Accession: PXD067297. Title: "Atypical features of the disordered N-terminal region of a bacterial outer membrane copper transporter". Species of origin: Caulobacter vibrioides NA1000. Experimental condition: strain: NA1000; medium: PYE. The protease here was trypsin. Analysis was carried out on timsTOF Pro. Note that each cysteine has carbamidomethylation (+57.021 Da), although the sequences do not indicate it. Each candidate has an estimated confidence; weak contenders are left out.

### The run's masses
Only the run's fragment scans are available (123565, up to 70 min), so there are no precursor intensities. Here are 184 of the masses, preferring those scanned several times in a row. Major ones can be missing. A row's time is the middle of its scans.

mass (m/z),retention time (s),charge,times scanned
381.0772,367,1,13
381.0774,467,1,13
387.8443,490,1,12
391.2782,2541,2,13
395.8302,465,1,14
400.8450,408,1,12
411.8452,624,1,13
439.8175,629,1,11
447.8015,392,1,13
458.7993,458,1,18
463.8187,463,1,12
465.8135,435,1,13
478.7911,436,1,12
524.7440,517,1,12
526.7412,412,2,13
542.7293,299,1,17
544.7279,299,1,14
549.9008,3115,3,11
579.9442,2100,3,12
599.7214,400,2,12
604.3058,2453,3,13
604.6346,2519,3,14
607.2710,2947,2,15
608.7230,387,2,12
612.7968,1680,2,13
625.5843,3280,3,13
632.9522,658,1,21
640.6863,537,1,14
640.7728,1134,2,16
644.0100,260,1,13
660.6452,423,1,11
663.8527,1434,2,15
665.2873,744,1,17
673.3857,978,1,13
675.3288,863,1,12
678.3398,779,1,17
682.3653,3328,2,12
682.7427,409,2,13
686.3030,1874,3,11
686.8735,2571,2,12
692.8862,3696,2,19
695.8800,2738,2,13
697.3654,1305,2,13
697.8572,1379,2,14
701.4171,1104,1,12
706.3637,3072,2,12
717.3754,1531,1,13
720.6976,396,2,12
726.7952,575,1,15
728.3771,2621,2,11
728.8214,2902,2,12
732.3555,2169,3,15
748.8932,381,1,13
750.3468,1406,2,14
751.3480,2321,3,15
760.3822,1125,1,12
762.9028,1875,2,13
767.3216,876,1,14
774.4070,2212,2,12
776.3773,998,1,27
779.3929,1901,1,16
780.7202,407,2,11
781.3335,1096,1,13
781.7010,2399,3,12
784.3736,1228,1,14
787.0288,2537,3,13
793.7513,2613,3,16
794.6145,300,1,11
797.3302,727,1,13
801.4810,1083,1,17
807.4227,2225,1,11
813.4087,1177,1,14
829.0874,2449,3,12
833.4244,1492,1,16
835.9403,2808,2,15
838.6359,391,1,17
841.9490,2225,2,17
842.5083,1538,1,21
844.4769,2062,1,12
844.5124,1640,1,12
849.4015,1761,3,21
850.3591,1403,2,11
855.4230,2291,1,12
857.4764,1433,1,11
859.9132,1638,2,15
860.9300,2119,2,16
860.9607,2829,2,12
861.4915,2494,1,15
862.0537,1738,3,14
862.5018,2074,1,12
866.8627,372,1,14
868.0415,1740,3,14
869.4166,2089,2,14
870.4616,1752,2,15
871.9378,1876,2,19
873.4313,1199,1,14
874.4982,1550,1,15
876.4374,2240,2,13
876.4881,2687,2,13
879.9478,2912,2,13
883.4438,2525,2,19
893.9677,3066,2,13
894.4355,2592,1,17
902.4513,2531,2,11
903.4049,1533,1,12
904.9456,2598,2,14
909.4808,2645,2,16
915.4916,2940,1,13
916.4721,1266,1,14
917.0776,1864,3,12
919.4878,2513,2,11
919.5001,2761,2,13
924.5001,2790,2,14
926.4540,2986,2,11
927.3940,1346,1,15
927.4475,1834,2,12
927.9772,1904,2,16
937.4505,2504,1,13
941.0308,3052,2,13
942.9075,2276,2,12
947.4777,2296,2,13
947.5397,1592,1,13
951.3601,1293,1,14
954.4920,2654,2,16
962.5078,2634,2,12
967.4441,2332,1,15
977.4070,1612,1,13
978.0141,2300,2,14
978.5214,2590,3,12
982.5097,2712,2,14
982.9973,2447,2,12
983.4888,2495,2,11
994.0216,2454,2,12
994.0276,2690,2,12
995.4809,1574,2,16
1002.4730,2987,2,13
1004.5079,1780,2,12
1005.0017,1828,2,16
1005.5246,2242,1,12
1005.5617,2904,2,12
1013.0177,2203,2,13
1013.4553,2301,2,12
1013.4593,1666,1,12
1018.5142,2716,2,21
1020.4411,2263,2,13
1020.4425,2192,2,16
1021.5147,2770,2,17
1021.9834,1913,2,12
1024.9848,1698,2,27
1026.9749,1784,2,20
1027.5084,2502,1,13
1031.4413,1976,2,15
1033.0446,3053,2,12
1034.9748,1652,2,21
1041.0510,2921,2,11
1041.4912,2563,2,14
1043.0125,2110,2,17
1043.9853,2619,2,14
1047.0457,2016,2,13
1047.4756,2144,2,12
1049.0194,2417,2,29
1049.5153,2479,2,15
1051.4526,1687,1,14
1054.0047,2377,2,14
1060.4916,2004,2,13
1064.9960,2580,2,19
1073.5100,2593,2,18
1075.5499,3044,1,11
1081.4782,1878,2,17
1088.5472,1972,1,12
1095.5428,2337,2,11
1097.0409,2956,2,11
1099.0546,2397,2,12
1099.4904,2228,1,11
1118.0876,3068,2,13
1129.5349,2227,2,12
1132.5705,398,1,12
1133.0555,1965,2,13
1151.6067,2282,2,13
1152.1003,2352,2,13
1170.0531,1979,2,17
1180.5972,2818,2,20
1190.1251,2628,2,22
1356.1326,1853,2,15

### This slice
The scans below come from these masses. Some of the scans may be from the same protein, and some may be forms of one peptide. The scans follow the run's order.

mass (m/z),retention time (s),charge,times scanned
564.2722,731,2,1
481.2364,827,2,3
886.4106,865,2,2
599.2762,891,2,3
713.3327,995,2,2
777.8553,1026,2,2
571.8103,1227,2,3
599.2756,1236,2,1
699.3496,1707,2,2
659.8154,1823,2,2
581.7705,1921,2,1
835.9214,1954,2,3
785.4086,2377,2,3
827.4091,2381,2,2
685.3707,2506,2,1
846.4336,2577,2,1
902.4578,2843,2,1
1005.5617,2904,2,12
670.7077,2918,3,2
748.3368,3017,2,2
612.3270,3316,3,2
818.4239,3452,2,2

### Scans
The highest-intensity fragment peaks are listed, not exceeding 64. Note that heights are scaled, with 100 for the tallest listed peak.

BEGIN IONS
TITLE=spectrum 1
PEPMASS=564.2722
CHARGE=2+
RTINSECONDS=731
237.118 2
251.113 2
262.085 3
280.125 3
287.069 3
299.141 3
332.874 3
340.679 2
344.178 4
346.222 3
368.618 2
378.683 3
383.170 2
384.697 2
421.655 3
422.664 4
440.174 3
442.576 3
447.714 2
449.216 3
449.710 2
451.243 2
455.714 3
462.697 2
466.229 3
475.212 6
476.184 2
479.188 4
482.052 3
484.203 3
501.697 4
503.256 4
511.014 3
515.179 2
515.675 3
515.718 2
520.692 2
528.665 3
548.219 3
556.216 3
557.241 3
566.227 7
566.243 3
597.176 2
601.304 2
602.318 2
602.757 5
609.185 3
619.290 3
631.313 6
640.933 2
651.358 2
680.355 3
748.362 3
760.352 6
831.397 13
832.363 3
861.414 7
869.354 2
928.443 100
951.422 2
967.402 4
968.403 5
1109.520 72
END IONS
Sequences that fit:
1. QAPAERPQSSG (almost certain, 99%)
Peak assignments: 280.125 = b3-17, 475.212 = y5, 631.313 = y6, 760.352 = y7, 831.397 = y8, 861.414 = b8-17, 928.443 = y9

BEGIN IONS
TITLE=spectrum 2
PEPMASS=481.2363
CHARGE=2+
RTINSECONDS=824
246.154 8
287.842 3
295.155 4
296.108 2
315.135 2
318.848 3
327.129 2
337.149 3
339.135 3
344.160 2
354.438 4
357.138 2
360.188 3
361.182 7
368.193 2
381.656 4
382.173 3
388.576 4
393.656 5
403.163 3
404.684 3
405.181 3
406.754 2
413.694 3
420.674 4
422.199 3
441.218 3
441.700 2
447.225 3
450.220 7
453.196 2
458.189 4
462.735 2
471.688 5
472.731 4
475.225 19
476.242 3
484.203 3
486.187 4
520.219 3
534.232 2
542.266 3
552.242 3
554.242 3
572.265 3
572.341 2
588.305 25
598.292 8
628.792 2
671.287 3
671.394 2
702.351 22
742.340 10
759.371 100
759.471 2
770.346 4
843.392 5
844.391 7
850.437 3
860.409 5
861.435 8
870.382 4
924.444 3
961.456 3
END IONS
Sequences that fit:
1. TTGNLNDAR (almost certain, 99%)
Peak assignments: 246.154 = y2, 344.160 = y3-17, 357.138 = b4-17, 361.182 = y3, 422.199 = y8-17^2+, 475.225 = y4, 588.305 = y5, 702.351 = y6, 742.340 = y7-17, 759.371 = y7, 843.392 = y8-17, 860.409 = y8

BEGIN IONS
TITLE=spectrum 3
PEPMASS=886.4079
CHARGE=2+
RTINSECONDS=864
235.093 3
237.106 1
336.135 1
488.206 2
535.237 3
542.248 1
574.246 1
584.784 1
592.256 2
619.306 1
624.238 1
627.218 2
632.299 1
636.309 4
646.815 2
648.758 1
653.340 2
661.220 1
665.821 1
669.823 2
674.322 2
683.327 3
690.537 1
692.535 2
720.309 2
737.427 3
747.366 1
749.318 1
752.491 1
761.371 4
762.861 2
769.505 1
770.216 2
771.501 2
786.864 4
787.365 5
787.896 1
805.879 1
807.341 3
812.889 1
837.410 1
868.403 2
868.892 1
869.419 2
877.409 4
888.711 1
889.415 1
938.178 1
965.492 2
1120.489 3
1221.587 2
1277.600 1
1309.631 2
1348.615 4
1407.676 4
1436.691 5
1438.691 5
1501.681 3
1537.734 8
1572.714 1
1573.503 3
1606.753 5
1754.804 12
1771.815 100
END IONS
Sequences that fit:
1. QAPAERPQSSGAGAGATSE (almost certain, 99%)
Peak assignments: 235.093 = y2, 336.135 = y3, 535.237 = y6, 574.246 = y7-18, 592.256 = y7, 619.306 = b13^2+, 636.309 = b6-17, 653.340 = b6, 674.322 = b15-18^2+, 683.327 = b15^2+, 720.309 = y9, 786.864 = y17^2+, 787.365 = y17^2+ iso1, 807.341 = y10, 812.889 = b18^2+, 877.409 = prec-18^2+, 965.492 = b9, 1348.615 = b15-17, 1436.691 = b16, 1537.734 = b17, 1572.714 = y17, 1606.753 = b18-18, 1771.815 = prec

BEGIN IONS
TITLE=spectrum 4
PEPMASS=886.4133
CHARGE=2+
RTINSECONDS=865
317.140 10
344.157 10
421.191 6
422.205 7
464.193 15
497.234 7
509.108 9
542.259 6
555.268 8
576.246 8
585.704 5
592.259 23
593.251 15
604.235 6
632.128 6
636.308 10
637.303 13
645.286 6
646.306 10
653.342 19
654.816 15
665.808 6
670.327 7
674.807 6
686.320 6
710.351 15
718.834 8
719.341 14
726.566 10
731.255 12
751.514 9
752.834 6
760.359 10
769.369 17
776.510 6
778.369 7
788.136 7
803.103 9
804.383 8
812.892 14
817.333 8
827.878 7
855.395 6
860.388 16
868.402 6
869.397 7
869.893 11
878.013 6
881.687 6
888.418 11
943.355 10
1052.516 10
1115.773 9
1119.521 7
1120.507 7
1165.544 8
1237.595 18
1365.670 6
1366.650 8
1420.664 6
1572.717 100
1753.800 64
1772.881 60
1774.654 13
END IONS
Same precursor as scan 3 and at about the same time. Shared peaks include scan 3's b6, b18^2+, y7 and y17.
Sequences that fit:
1. QAPAERPQSSGAGAGATSE (almost certain, 99%)
Peak assignments: 464.193 = y5, 497.234 = b5, 555.268 = b11^2+, 592.259 = y7, 636.308 = b6-17, 645.286 = y8-18, 646.306 = b14-17^2+, 653.342 = b6, 654.816 = b14^2+, 674.807 = b15-17^2+, 718.834 = b16^2+, 760.359 = b17-18^2+, 769.369 = b17^2+, 804.383 = b18-17^2+, 812.892 = b18^2+, 1052.516 = b10, 1237.595 = b13, 1365.670 = b15, 1572.717 = y17

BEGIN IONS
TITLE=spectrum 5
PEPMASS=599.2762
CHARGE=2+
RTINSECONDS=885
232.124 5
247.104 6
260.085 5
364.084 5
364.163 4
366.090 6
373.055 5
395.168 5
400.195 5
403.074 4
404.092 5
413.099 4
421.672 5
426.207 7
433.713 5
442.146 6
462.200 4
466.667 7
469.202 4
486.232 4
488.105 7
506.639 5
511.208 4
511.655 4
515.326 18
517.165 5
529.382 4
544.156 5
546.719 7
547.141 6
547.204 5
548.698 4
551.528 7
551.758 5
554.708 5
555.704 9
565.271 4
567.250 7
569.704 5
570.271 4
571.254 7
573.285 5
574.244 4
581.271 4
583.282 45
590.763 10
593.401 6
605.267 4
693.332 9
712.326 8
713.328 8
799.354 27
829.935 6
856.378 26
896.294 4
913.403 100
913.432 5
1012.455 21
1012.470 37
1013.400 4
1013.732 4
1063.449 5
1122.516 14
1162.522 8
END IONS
Sequences that fit:
1. GQVGGSEGTSYR (almost certain, 99%)
Peak assignments: 469.202 = b6-17, 486.232 = b6, 565.271 = y5-18, 583.282 = y5, 590.763 = prec-17^2+, 712.326 = y6, 799.354 = y7, 856.378 = y8, 913.403 = y9, 1012.470 = y10, 1122.516 = y11-18

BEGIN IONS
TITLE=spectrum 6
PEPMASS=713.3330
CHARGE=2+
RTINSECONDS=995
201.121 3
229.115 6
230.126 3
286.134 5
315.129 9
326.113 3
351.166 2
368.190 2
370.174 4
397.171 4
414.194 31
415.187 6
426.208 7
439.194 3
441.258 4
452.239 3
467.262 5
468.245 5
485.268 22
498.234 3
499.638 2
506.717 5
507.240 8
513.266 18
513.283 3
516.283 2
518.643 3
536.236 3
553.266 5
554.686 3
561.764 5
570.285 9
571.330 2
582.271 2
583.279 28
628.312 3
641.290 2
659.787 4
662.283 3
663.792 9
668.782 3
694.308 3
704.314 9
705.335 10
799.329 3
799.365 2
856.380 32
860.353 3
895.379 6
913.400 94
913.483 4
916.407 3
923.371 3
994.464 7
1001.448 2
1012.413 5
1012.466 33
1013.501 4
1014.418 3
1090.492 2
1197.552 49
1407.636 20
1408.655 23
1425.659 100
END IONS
Against scan 5, the neutral mass is about 228.11 Da heavier. Shared peaks include that scan's y5, y7, y8, y9 and y10.
Sequences that fit:
1. VEGQVGGSEGTSYR (almost certain, 99%)
Peak assignments: 201.121 = a2, 229.115 = b2, 286.134 = b3, 315.129 = internal EGQ, 397.171 = b4-17, 414.194 = b4, 485.268 = a5, 498.234 = y10-17^2+, 513.266 = b5, 553.266 = b6-17, 561.764 = y11-18^2+, 570.285 = b6, 583.279 = y5, 663.792 = y13^2+, 694.308 = y6-18, 799.365 = y7, 856.380 = y8, 895.379 = y9-18, 913.400 = y9, 994.464 = y10-18, 1001.448 = b11, 1012.466 = y10, 1197.552 = y12, 1425.659 = prec

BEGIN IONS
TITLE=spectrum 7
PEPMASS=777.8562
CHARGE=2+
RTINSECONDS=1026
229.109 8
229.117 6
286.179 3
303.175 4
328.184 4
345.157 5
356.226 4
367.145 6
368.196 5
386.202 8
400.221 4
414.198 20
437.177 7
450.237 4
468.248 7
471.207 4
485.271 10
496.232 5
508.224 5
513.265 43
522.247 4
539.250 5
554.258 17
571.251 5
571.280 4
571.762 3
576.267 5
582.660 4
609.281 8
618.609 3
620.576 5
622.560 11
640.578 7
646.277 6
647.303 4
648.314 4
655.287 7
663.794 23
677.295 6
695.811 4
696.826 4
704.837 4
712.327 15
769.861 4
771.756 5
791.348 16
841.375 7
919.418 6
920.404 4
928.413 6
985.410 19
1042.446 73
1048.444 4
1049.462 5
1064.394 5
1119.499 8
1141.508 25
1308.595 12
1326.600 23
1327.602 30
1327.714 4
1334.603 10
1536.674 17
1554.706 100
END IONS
Compared with scan 6, the neutral mass is about 129.05 Da heavier. Shared peaks include that scan's b2, b4 and b5. Moved by the same mass: that scan's y5 to 712.327 (y6 here), y7 to 928.413 (y8 here), y8 to 985.410 (y9 here), y9 to 1042.446 (y10 here), y10 to 1141.508 (y11 here).
Sequences that fit:
1. VEGQVGGSEGTSYRE (almost certain, 99%)
Peak assignments: 229.117 = b2, 386.202 = a4, 414.198 = b4, 485.271 = a5, 496.232 = b5-17, 513.265 = b5, 554.258 = y4, 571.251 = y11^2+, 655.287 = y13-17^2+, 663.794 = y13^2+, 695.811 = b14-17^2+, 712.327 = y6, 841.375 = y7, 928.413 = y8, 985.410 = y9, 1042.446 = y10, 1141.508 = y11, 1308.595 = y13-18, 1326.600 = y13, 1327.602 = y13 iso1, 1554.706 = prec

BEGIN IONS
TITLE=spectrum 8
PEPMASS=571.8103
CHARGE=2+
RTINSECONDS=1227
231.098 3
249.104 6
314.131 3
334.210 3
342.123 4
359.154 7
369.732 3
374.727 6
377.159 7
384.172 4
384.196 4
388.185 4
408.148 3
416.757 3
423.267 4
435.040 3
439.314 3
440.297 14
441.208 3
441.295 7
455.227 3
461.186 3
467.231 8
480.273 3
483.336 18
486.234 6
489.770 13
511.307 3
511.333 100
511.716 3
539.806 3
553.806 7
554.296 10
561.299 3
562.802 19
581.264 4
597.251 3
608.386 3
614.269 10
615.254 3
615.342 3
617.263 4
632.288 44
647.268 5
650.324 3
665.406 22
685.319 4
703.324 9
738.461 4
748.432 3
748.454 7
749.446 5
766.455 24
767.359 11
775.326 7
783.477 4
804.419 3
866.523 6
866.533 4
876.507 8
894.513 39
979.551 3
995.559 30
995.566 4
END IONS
Sequences that fit:
1. RAVLAPGTQTE (almost certain, 99%)
Peak assignments: 231.098 = y2-18, 249.104 = y2, 359.154 = y3-18, 374.727 = b8-18^2+, 423.267 = b4-17, 440.297 = b4, 461.186 = y4-17, 483.336 = a5, 489.770 = b10-17^2+, 511.333 = b5, 562.802 = prec-18^2+, 608.386 = b6, 615.254 = y6-17, 632.288 = y6, 665.406 = b7, 685.319 = y7-18, 703.324 = y7, 738.461 = a8, 766.455 = b8, 866.523 = a9, 876.507 = b9-18, 894.513 = b9, 995.566 = b10

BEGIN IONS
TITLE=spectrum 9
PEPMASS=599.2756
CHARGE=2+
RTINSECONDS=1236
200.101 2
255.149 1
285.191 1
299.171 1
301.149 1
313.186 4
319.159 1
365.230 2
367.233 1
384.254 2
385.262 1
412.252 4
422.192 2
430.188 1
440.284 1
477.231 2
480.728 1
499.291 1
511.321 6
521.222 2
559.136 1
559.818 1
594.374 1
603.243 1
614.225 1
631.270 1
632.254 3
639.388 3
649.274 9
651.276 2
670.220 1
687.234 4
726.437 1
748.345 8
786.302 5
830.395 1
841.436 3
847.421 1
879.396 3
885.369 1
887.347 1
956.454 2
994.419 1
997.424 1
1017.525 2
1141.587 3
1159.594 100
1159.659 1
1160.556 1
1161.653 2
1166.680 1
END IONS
Sequences that fit:
1. AAGLVVQSDDGK, carrying a potassium ion in place of a proton (+37.956 Da) at an undetermined site (highly likely, 90%)
Peak assignments: 200.101 = b3, 285.191 = a4, 301.149 = y3-18, 313.186 = b4, 319.159 = y3, 412.252 = b5, 511.321 = b6, 639.388 = b7, 687.234 = y6, 786.302 = y7, 879.396 = b9, 885.369 = y8, 994.419 = b10

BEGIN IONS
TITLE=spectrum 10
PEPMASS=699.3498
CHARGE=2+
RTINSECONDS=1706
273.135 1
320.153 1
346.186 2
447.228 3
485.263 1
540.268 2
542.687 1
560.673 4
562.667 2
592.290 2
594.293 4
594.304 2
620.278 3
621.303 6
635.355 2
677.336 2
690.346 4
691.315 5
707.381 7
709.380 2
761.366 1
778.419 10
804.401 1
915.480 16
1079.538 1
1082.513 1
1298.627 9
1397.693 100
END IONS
Sequences that fit:
1. VGYYHALFTGNR (almost certain, 99%)
Peak assignments: 346.186 = y3, 447.228 = y4, 594.304 = y5, 620.278 = b5, 621.303 = y10^2+, 690.346 = prec-18^2+, 691.315 = b6, 707.381 = y6, 778.419 = y7, 804.401 = b7, 915.480 = y8, 1298.627 = y11, 1397.693 = prec

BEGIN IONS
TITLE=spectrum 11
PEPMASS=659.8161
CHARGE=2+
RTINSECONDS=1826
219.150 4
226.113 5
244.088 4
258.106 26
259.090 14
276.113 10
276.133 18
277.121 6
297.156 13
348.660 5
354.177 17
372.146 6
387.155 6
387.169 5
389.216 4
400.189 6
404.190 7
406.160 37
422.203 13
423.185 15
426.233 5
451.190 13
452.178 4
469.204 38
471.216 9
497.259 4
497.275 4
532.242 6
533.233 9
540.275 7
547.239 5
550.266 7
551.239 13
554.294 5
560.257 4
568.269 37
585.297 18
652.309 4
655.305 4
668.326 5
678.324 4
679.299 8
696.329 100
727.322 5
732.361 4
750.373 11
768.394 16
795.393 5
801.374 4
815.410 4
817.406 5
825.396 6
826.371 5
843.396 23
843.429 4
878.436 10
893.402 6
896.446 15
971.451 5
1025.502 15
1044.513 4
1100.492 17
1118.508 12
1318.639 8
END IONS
Sequences that fit:
1. SIPQAGDVQFQE (almost certain, 99%)
Peak assignments: 258.106 = y2-18, 259.090 = y2-17, 297.156 = internal PQA, 354.177 = internal PQAG, 404.190 = internal QFQ, 406.160 = y3-17, 423.185 = y3, 426.233 = b4, 469.204 = internal PQAGD, 497.275 = b5, 533.233 = y4-18, 551.239 = y4, 554.294 = b6, 568.269 = internal PQAGDV, 750.373 = b8-18, 768.394 = b8, 878.436 = b9-18, 893.402 = y8, 896.446 = b9, 1025.502 = b10-18, 1100.492 = y10-18, 1118.508 = y10

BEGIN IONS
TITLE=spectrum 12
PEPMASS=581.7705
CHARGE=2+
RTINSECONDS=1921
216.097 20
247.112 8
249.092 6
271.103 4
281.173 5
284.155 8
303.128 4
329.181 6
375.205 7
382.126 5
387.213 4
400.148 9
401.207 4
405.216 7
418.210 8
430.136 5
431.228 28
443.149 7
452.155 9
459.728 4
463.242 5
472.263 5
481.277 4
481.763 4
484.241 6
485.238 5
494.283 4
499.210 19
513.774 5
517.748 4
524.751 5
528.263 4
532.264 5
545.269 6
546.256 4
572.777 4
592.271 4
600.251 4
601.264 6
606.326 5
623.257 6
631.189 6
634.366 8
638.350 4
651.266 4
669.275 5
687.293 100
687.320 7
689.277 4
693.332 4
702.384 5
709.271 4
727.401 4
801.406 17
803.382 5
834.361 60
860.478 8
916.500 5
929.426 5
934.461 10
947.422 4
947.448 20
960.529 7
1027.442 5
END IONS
Sequences that fit:
1. TNLFSTVEHD (almost certain, 99%)
Peak assignments: 216.097 = b2, 271.103 = y2, 329.181 = b3, 400.148 = y3, 499.210 = y4, 545.269 = b5-18, 546.256 = b5-17, 687.293 = y6, 834.361 = y7, 929.426 = y8-18, 947.448 = y8

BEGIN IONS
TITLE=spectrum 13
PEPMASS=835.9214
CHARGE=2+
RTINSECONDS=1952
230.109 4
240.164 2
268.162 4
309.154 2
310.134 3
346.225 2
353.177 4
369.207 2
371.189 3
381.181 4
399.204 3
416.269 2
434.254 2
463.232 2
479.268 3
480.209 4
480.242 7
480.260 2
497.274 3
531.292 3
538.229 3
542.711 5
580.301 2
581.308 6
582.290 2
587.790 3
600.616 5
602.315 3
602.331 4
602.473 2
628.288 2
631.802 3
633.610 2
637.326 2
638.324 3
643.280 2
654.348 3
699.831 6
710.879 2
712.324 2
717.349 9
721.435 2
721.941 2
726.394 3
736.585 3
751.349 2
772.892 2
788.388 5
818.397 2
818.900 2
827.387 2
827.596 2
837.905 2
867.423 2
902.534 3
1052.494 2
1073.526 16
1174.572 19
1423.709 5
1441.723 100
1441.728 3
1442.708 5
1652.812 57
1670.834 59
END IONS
Sequences that fit:
1. QTPAVTGDLADADALGR (almost certain, 99%)
Peak assignments: 230.109 = b2, 309.154 = b3-18, 310.134 = b3-17, 381.181 = b4-17, 416.269 = y4, 479.268 = b5-18, 480.242 = b5-17, 497.274 = b5, 531.292 = y5, 580.301 = b6-18, 587.790 = y12^2+, 602.331 = y6, 637.326 = y13^2+, 638.324 = b7-17, 717.349 = y7, 788.388 = y8, 1052.494 = b11-17, 1073.526 = y11, 1174.572 = y12, 1423.709 = y15-18, 1441.728 = y15, 1670.834 = prec

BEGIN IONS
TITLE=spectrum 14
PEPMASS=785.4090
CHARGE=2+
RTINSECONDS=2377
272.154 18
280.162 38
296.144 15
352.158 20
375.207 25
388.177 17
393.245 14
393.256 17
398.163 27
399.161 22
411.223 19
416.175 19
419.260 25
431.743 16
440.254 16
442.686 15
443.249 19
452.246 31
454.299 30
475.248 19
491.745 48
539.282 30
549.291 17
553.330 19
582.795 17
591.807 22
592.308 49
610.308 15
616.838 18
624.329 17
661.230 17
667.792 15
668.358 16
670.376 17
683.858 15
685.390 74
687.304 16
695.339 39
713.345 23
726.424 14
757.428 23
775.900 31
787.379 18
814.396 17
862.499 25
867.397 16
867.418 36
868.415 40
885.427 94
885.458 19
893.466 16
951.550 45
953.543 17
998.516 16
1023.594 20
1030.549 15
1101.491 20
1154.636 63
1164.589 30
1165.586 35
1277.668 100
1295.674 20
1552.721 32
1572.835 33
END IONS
Sequences that fit:
1. EQSAPLSTAPISIAAN (highly likely, 90%)
Peak assignments: 398.163 = b4-18, 416.175 = b4, 475.248 = y5, 553.330 = internal PISIAA, 668.358 = y7-17, 685.390 = y7, 695.339 = b7-18, 713.345 = b7, 814.396 = b8, 867.418 = b9-18, 868.415 = b9-18 iso1, 885.427 = b9, 1154.636 = y12, 1164.589 = b12-18, 1165.586 = b12-18 iso1, 1277.668 = b13-18, 1295.674 = b13

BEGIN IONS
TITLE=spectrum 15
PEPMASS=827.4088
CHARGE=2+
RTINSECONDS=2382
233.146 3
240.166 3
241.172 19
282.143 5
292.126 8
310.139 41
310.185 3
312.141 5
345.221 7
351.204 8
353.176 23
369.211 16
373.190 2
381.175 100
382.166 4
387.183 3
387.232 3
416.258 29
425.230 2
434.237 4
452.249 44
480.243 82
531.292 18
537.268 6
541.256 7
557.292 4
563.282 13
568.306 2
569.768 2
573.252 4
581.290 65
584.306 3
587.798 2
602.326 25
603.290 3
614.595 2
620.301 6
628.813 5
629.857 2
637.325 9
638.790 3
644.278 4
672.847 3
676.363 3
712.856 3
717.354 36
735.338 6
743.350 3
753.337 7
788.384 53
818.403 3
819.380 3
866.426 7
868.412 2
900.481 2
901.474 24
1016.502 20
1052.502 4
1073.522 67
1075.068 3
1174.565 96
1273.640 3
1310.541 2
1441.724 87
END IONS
Relative to scan 13, this peptide measures about 17.03 Da lighter. Shared peaks include scan 13's y6, y7, y8, y11, y12, y12^2+, y13^2+ and y15. Shifted by that mass: that scan's b5 to 480.243.
Sequences that fit:
1. [Gln->pyro-Glu]-QTPAVTGDLADADALGR (almost certain, 99%)
Peak assignments: 282.143 = a3, 292.126 = b3-18, 310.139 = b3, 345.221 = y3, 369.211 = internal TPAV, 381.175 = b4, 416.258 = y4, 452.249 = a5, 480.243 = b5, 531.292 = y5, 537.268 = y11^2+, 563.282 = b6-18, 581.290 = b6, 584.306 = y6-18, 587.798 = y12^2+, 602.326 = y6, 620.301 = b7-18, 628.813 = y13-17^2+, 637.325 = y13^2+, 672.847 = y14^2+, 712.856 = y15-17^2+, 717.354 = y7, 735.338 = b8-18, 753.337 = b8, 788.384 = y8, 818.403 = prec-18^2+, 866.426 = b9, 901.474 = y9, 1016.502 = y10, 1052.502 = b11, 1073.522 = y11, 1174.565 = y12, 1273.640 = y13, 1441.724 = y15

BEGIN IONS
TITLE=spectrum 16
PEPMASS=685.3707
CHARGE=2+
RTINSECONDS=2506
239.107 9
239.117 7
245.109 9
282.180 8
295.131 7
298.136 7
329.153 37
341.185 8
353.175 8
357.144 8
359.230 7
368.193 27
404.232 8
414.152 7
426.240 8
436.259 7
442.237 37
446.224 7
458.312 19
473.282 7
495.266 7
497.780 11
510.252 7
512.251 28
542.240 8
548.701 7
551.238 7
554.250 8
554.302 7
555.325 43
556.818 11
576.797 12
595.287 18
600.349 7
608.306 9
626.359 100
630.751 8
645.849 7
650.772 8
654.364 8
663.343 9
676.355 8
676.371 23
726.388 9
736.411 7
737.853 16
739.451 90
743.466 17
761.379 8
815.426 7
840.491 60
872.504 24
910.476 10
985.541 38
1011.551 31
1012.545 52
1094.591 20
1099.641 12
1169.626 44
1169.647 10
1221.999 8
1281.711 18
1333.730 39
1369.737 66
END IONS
Sequences that fit:
1. SLGTGNTLALLN[Ammonia-loss]GR (more likely than not, 70%)
Peak assignments: 329.153 = y3, 341.185 = b4-18, 442.237 = y4, 512.251 = b6-18, 555.325 = y5, 556.818 = y11^2+, 576.797 = y12-17^2+, 626.359 = y6, 676.371 = prec-18^2+, 726.388 = b8-18, 739.451 = y7, 815.426 = b9, 840.491 = y8, 1011.551 = y10, 1094.591 = y11-18, 1169.626 = y12, 1369.737 = prec

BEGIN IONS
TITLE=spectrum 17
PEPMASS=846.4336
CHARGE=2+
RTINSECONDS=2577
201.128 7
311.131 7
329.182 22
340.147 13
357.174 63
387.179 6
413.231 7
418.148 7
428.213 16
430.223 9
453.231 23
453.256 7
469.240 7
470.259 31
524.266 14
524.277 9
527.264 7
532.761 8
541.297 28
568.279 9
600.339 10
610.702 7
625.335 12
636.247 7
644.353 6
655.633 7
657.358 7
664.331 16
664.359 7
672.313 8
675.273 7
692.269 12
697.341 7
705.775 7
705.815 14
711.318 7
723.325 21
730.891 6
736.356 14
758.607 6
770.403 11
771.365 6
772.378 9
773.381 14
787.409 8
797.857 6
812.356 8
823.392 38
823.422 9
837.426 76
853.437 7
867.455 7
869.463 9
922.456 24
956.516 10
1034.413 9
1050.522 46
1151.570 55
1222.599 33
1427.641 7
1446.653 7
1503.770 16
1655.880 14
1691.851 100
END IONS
Sequences that fit:
1. QDIIATGAVSGDELFR (highly likely, 90%)
Peak assignments: 329.182 = a3, 340.147 = b3-17, 357.174 = b3, 453.231 = b4-17, 470.259 = b4, 524.277 = b5-17, 541.297 = b5, 736.356 = y6, 770.403 = b8, 823.392 = y7, 837.426 = prec-18^2+, 869.463 = b9, 922.456 = y8, 956.516 = b10, 1050.522 = y10, 1151.570 = y11, 1222.599 = y12, 1691.851 = prec

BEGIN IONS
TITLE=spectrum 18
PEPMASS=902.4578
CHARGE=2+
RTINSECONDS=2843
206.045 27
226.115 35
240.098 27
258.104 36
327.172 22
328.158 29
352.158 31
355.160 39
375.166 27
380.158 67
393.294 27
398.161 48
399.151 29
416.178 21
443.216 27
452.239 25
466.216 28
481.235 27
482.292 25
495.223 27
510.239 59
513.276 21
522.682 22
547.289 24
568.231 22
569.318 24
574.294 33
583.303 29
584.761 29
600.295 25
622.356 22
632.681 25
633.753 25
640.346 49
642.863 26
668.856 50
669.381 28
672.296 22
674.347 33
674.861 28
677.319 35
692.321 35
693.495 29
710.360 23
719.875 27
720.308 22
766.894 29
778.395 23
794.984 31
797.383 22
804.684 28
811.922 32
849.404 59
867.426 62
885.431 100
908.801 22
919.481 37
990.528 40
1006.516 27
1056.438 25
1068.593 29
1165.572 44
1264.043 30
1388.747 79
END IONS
Compared with scan 14, the neutral mass is about 234.10 Da heavier. The peaks in common include scan 14's b4 and b9. Moved by the same mass: that scan's y7 to 919.481 (y9 here), y12 to 1388.747 (y14 here).
Sequences that fit:
1. EQSAPLSTAPISIAANAY (about even, 60%)
Peak assignments: 240.098 = b2-18, 258.104 = b2, 398.161 = b4-18, 399.151 = b4-17, 416.178 = b4, 495.223 = b5-18, 692.321 = y7-17, 867.426 = b9-18, 885.431 = b9, 919.481 = y9, 990.528 = y10, 1165.572 = b12-17, 1388.747 = y14

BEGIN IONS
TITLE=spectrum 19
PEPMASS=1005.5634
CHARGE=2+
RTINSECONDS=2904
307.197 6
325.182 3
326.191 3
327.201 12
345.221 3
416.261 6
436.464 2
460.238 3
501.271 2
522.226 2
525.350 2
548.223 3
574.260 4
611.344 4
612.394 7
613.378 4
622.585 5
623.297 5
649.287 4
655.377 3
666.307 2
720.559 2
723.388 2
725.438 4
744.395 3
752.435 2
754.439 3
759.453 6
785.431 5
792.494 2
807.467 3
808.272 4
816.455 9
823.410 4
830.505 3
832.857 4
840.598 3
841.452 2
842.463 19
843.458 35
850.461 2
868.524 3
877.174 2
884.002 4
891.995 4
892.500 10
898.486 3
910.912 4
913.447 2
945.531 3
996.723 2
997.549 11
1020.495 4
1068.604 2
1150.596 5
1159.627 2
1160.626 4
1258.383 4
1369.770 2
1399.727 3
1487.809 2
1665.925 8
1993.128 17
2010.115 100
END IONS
Sequences that fit:
1. NLVPVQTVNTNAFPVAGIR (almost certain, 99%)
Peak assignments: 327.201 = b3, 345.221 = y3, 416.261 = y4, 612.394 = y6, 744.395 = y14^2+, 752.435 = b7, 759.453 = y7, 785.431 = y15-17^2+, 842.463 = y16^2+, 891.995 = y17^2+, 1159.627 = y11, 1487.809 = y14, 1665.925 = b16, 2010.115 = prec

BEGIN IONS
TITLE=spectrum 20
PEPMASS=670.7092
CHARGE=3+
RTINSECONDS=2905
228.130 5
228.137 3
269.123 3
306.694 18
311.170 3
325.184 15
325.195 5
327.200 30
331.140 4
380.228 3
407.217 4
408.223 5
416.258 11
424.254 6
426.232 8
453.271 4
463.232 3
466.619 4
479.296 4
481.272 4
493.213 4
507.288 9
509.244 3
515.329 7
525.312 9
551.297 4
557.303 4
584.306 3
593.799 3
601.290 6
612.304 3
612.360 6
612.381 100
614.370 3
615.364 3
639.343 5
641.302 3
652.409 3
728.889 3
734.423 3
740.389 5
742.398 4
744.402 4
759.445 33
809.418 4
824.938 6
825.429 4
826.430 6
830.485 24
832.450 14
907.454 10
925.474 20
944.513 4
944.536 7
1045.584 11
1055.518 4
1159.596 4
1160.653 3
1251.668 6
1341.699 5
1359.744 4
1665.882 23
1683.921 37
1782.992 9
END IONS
The same neutral mass as scan 19, at another charge and at about the same time. Recurring here: that scan's b3, y4, y6, y7 and y14^2+.
Sequences that fit:
1. NLVPVQTVNTNAFPVAGIR (almost certain, 99%)
Peak assignments: 228.137 = b2, 306.694 = y6^2+, 325.184 = internal PVQ, 327.200 = b3, 380.228 = y7^2+, 416.258 = y4, 424.254 = b4, 426.232 = internal PVQT, 515.329 = y5, 612.381 = y6, 639.343 = internal PVQTVN, 734.423 = b7-18, 744.402 = y14^2+, 759.445 = y7, 830.485 = y8, 944.536 = y9, 1045.584 = y10, 1251.668 = b12, 1359.744 = y13, 1665.882 = b16, 1683.921 = y16, 1782.992 = y17

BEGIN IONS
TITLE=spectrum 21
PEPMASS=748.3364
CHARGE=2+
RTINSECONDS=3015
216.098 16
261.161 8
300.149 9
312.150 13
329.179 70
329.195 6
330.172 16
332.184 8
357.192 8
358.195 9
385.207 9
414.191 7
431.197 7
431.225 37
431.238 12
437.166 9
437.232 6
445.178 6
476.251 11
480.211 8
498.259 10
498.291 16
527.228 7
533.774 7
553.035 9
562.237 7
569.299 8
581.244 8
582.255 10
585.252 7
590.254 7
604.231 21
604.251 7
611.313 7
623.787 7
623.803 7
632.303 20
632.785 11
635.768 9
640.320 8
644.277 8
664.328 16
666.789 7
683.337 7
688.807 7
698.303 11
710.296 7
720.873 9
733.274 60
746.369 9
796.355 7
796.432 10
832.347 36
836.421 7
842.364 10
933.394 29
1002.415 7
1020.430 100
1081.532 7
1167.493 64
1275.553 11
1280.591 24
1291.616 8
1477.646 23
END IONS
Compared with scan 12, this peptide measures about 333.13 Da heavier. Shared peaks include that scan's b2 and b3. Shifted by that mass: that scan's y2 to 604.231 (y5 here), y3 to 733.274 (y6 here), y4 to 832.347 (y7 here), y6 to 1020.430 (y9 here), y7 to 1167.493 (y10 here).
Sequences that fit:
1. TNLFSTVEHDFGE (almost certain, 99%)
Peak assignments: 216.098 = b2, 261.161 = internal LF, 312.150 = b3-17, 329.179 = b3, 476.251 = b4, 604.231 = y5, 664.328 = b6, 688.807 = y12-18^2+, 733.274 = y6, 746.369 = b7-17, 832.347 = y7, 933.394 = y8, 1002.415 = y9-18, 1020.430 = y9, 1167.493 = y10, 1280.591 = y11, 1291.616 = b11

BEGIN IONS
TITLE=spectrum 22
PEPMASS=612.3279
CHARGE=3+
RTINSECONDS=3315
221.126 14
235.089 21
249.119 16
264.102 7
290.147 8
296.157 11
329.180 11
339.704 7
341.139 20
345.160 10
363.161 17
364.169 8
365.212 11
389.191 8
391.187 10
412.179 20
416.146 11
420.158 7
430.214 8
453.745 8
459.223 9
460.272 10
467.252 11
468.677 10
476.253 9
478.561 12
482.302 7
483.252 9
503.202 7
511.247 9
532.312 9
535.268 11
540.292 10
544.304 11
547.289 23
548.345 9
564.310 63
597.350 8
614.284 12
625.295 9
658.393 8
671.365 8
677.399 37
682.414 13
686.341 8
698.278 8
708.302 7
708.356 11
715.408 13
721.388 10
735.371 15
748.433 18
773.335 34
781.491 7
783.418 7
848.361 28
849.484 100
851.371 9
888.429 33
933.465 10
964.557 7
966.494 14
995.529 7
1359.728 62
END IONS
Sequences that fit:
1. TFNIPAGDAVTALQAFAK (highly likely, 90%)
Peak assignments: 221.126 = a2, 249.119 = b2, 290.147 = internal AFA, 345.160 = b3-18, 363.161 = b3, 365.212 = y3, 412.179 = internal PAGDA, 459.223 = b4-17, 476.253 = b4, 511.247 = internal PAGDAV, 547.289 = y5-17, 564.310 = y5, 671.365 = y14-18^2+, 677.399 = y6, 748.433 = y7, 849.484 = y8, 1359.728 = y14

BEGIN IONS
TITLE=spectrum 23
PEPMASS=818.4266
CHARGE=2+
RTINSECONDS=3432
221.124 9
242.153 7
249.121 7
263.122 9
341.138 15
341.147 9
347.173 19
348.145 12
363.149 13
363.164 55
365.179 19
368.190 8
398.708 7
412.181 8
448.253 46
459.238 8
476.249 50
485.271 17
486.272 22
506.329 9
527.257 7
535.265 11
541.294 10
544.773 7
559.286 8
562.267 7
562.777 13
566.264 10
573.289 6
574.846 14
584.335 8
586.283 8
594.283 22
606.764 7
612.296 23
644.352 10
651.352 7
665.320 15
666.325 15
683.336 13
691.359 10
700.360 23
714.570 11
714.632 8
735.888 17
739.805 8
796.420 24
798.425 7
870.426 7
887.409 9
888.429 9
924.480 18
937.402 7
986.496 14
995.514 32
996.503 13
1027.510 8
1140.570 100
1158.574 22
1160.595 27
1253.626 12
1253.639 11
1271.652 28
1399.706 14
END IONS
Against scan 22, this peptide measures about 199.12 Da lighter. Recurring here: scan 22's b2, b3 and b4. Shifted by that mass: scan 22's y5 to 365.179 (y3 here), y14 to 1160.595 (y12 here).
Sequences that fit:
1. TFNIPAGDAVTALQAF (almost certain, 99%)
Peak assignments: 221.124 = a2, 249.121 = b2, 363.164 = b3, 365.179 = y3, 412.181 = internal PAGDA, 448.253 = a4, 476.249 = b4, 573.289 = b5, 683.336 = b7-18, 887.409 = b9, 986.496 = b10, 1140.570 = b12-18, 1158.574 = b12, 1160.595 = y12, 1253.639 = b13-18, 1271.652 = b13, 1399.706 = b14

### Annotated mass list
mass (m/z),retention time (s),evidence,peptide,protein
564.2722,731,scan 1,QAPAERPQSSG,TonB-dependent outer membrane receptor (A0A0H3C8G9)
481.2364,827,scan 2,TTGNLNDAR,TonB-dependent outer membrane receptor (A0A0H3C8G9)
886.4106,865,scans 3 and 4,QAPAERPQSSGAGAGATSE,TonB-dependent outer membrane receptor (A0A0H3C8G9)
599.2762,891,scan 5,GQVGGSEGTSYR,TonB-dependent outer membrane receptor (A0A0H3C8G9)
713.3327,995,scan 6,VEGQVGGSEGTSYR,TonB-dependent outer membrane receptor (A0A0H3C8G9)
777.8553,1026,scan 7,VEGQVGGSEGTSYRE,TonB-dependent outer membrane receptor (A0A0H3C8G9)
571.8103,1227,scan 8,RAVLAPGTQTE,TonB-dependent outer membrane receptor (A0A0H3C8G9)
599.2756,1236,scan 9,AAGLVVQSDDGK + a potassium ion in place of a proton (+37.956 Da) (site open),TonB-dependent outer membrane receptor (A0A0H3C8G9)
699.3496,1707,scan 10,VGYYHALFTGNR,TonB-dependent outer membrane receptor (A0A0H3C8G9)
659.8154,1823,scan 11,SIPQAGDVQFQE,TonB-dependent outer membrane receptor (A0A0H3C8G9)
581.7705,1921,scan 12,TNLFSTVEHD,TonB-dependent outer membrane receptor (A0A0H3C8G9)
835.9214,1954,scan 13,QTPAVTGDLADADALGR,TonB-dependent outer membrane receptor (A0A0H3C8G9)
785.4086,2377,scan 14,EQSAPLSTAPISIAAN,TonB-dependent outer membrane receptor (A0A0H3C8G9)
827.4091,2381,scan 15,[Gln->pyro-Glu]-QTPAVTGDLADADALGR,TonB-dependent outer membrane receptor (A0A0H3C8G9)
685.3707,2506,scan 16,SLGTGNTLALLN[Ammonia-loss]GR (uncertain),"TonB-dependent outer membrane receptor (A0A0H3C8G9), if the peptide is right"
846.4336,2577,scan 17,QDIIATGAVSGDELFR,TonB-dependent outer membrane receptor (A0A0H3C8G9)
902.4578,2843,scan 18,EQSAPLSTAPISIAANAY (uncertain),"TonB-dependent outer membrane receptor (A0A0H3C8G9), if the peptide is right"
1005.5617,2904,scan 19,NLVPVQTVNTNAFPVAGIR,TonB-dependent outer membrane receptor (A0A0H3C8G9)
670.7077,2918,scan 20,NLVPVQTVNTNAFPVAGIR,TonB-dependent outer membrane receptor (A0A0H3C8G9)
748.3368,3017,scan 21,TNLFSTVEHDFGE,TonB-dependent outer membrane receptor (A0A0H3C8G9)
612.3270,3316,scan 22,TFNIPAGDAVTALQAFAK,TonB-dependent outer membrane receptor (A0A0H3C8G9)
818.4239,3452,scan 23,TFNIPAGDAVTALQAF,TonB-dependent outer membrane receptor (A0A0H3C8G9)

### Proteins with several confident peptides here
- Scans 1, 2, 3, 4, 5, 6, 7, 8, 9, 10, 11, 12, 13, 14, 15, 17, 19, 20, 21, 22 and 23: 18 peptides of TonB-dependent outer membrane receptor (CCNA_01034, A0A0H3C8G9). These scans cover residues 35-52, 69-85, 89-100, 106-124, 156-183, 186-194, 218-247, 282-296, 440-452 and 459-486 of its 1094 residues. Scans 16 and 18 may belong here too.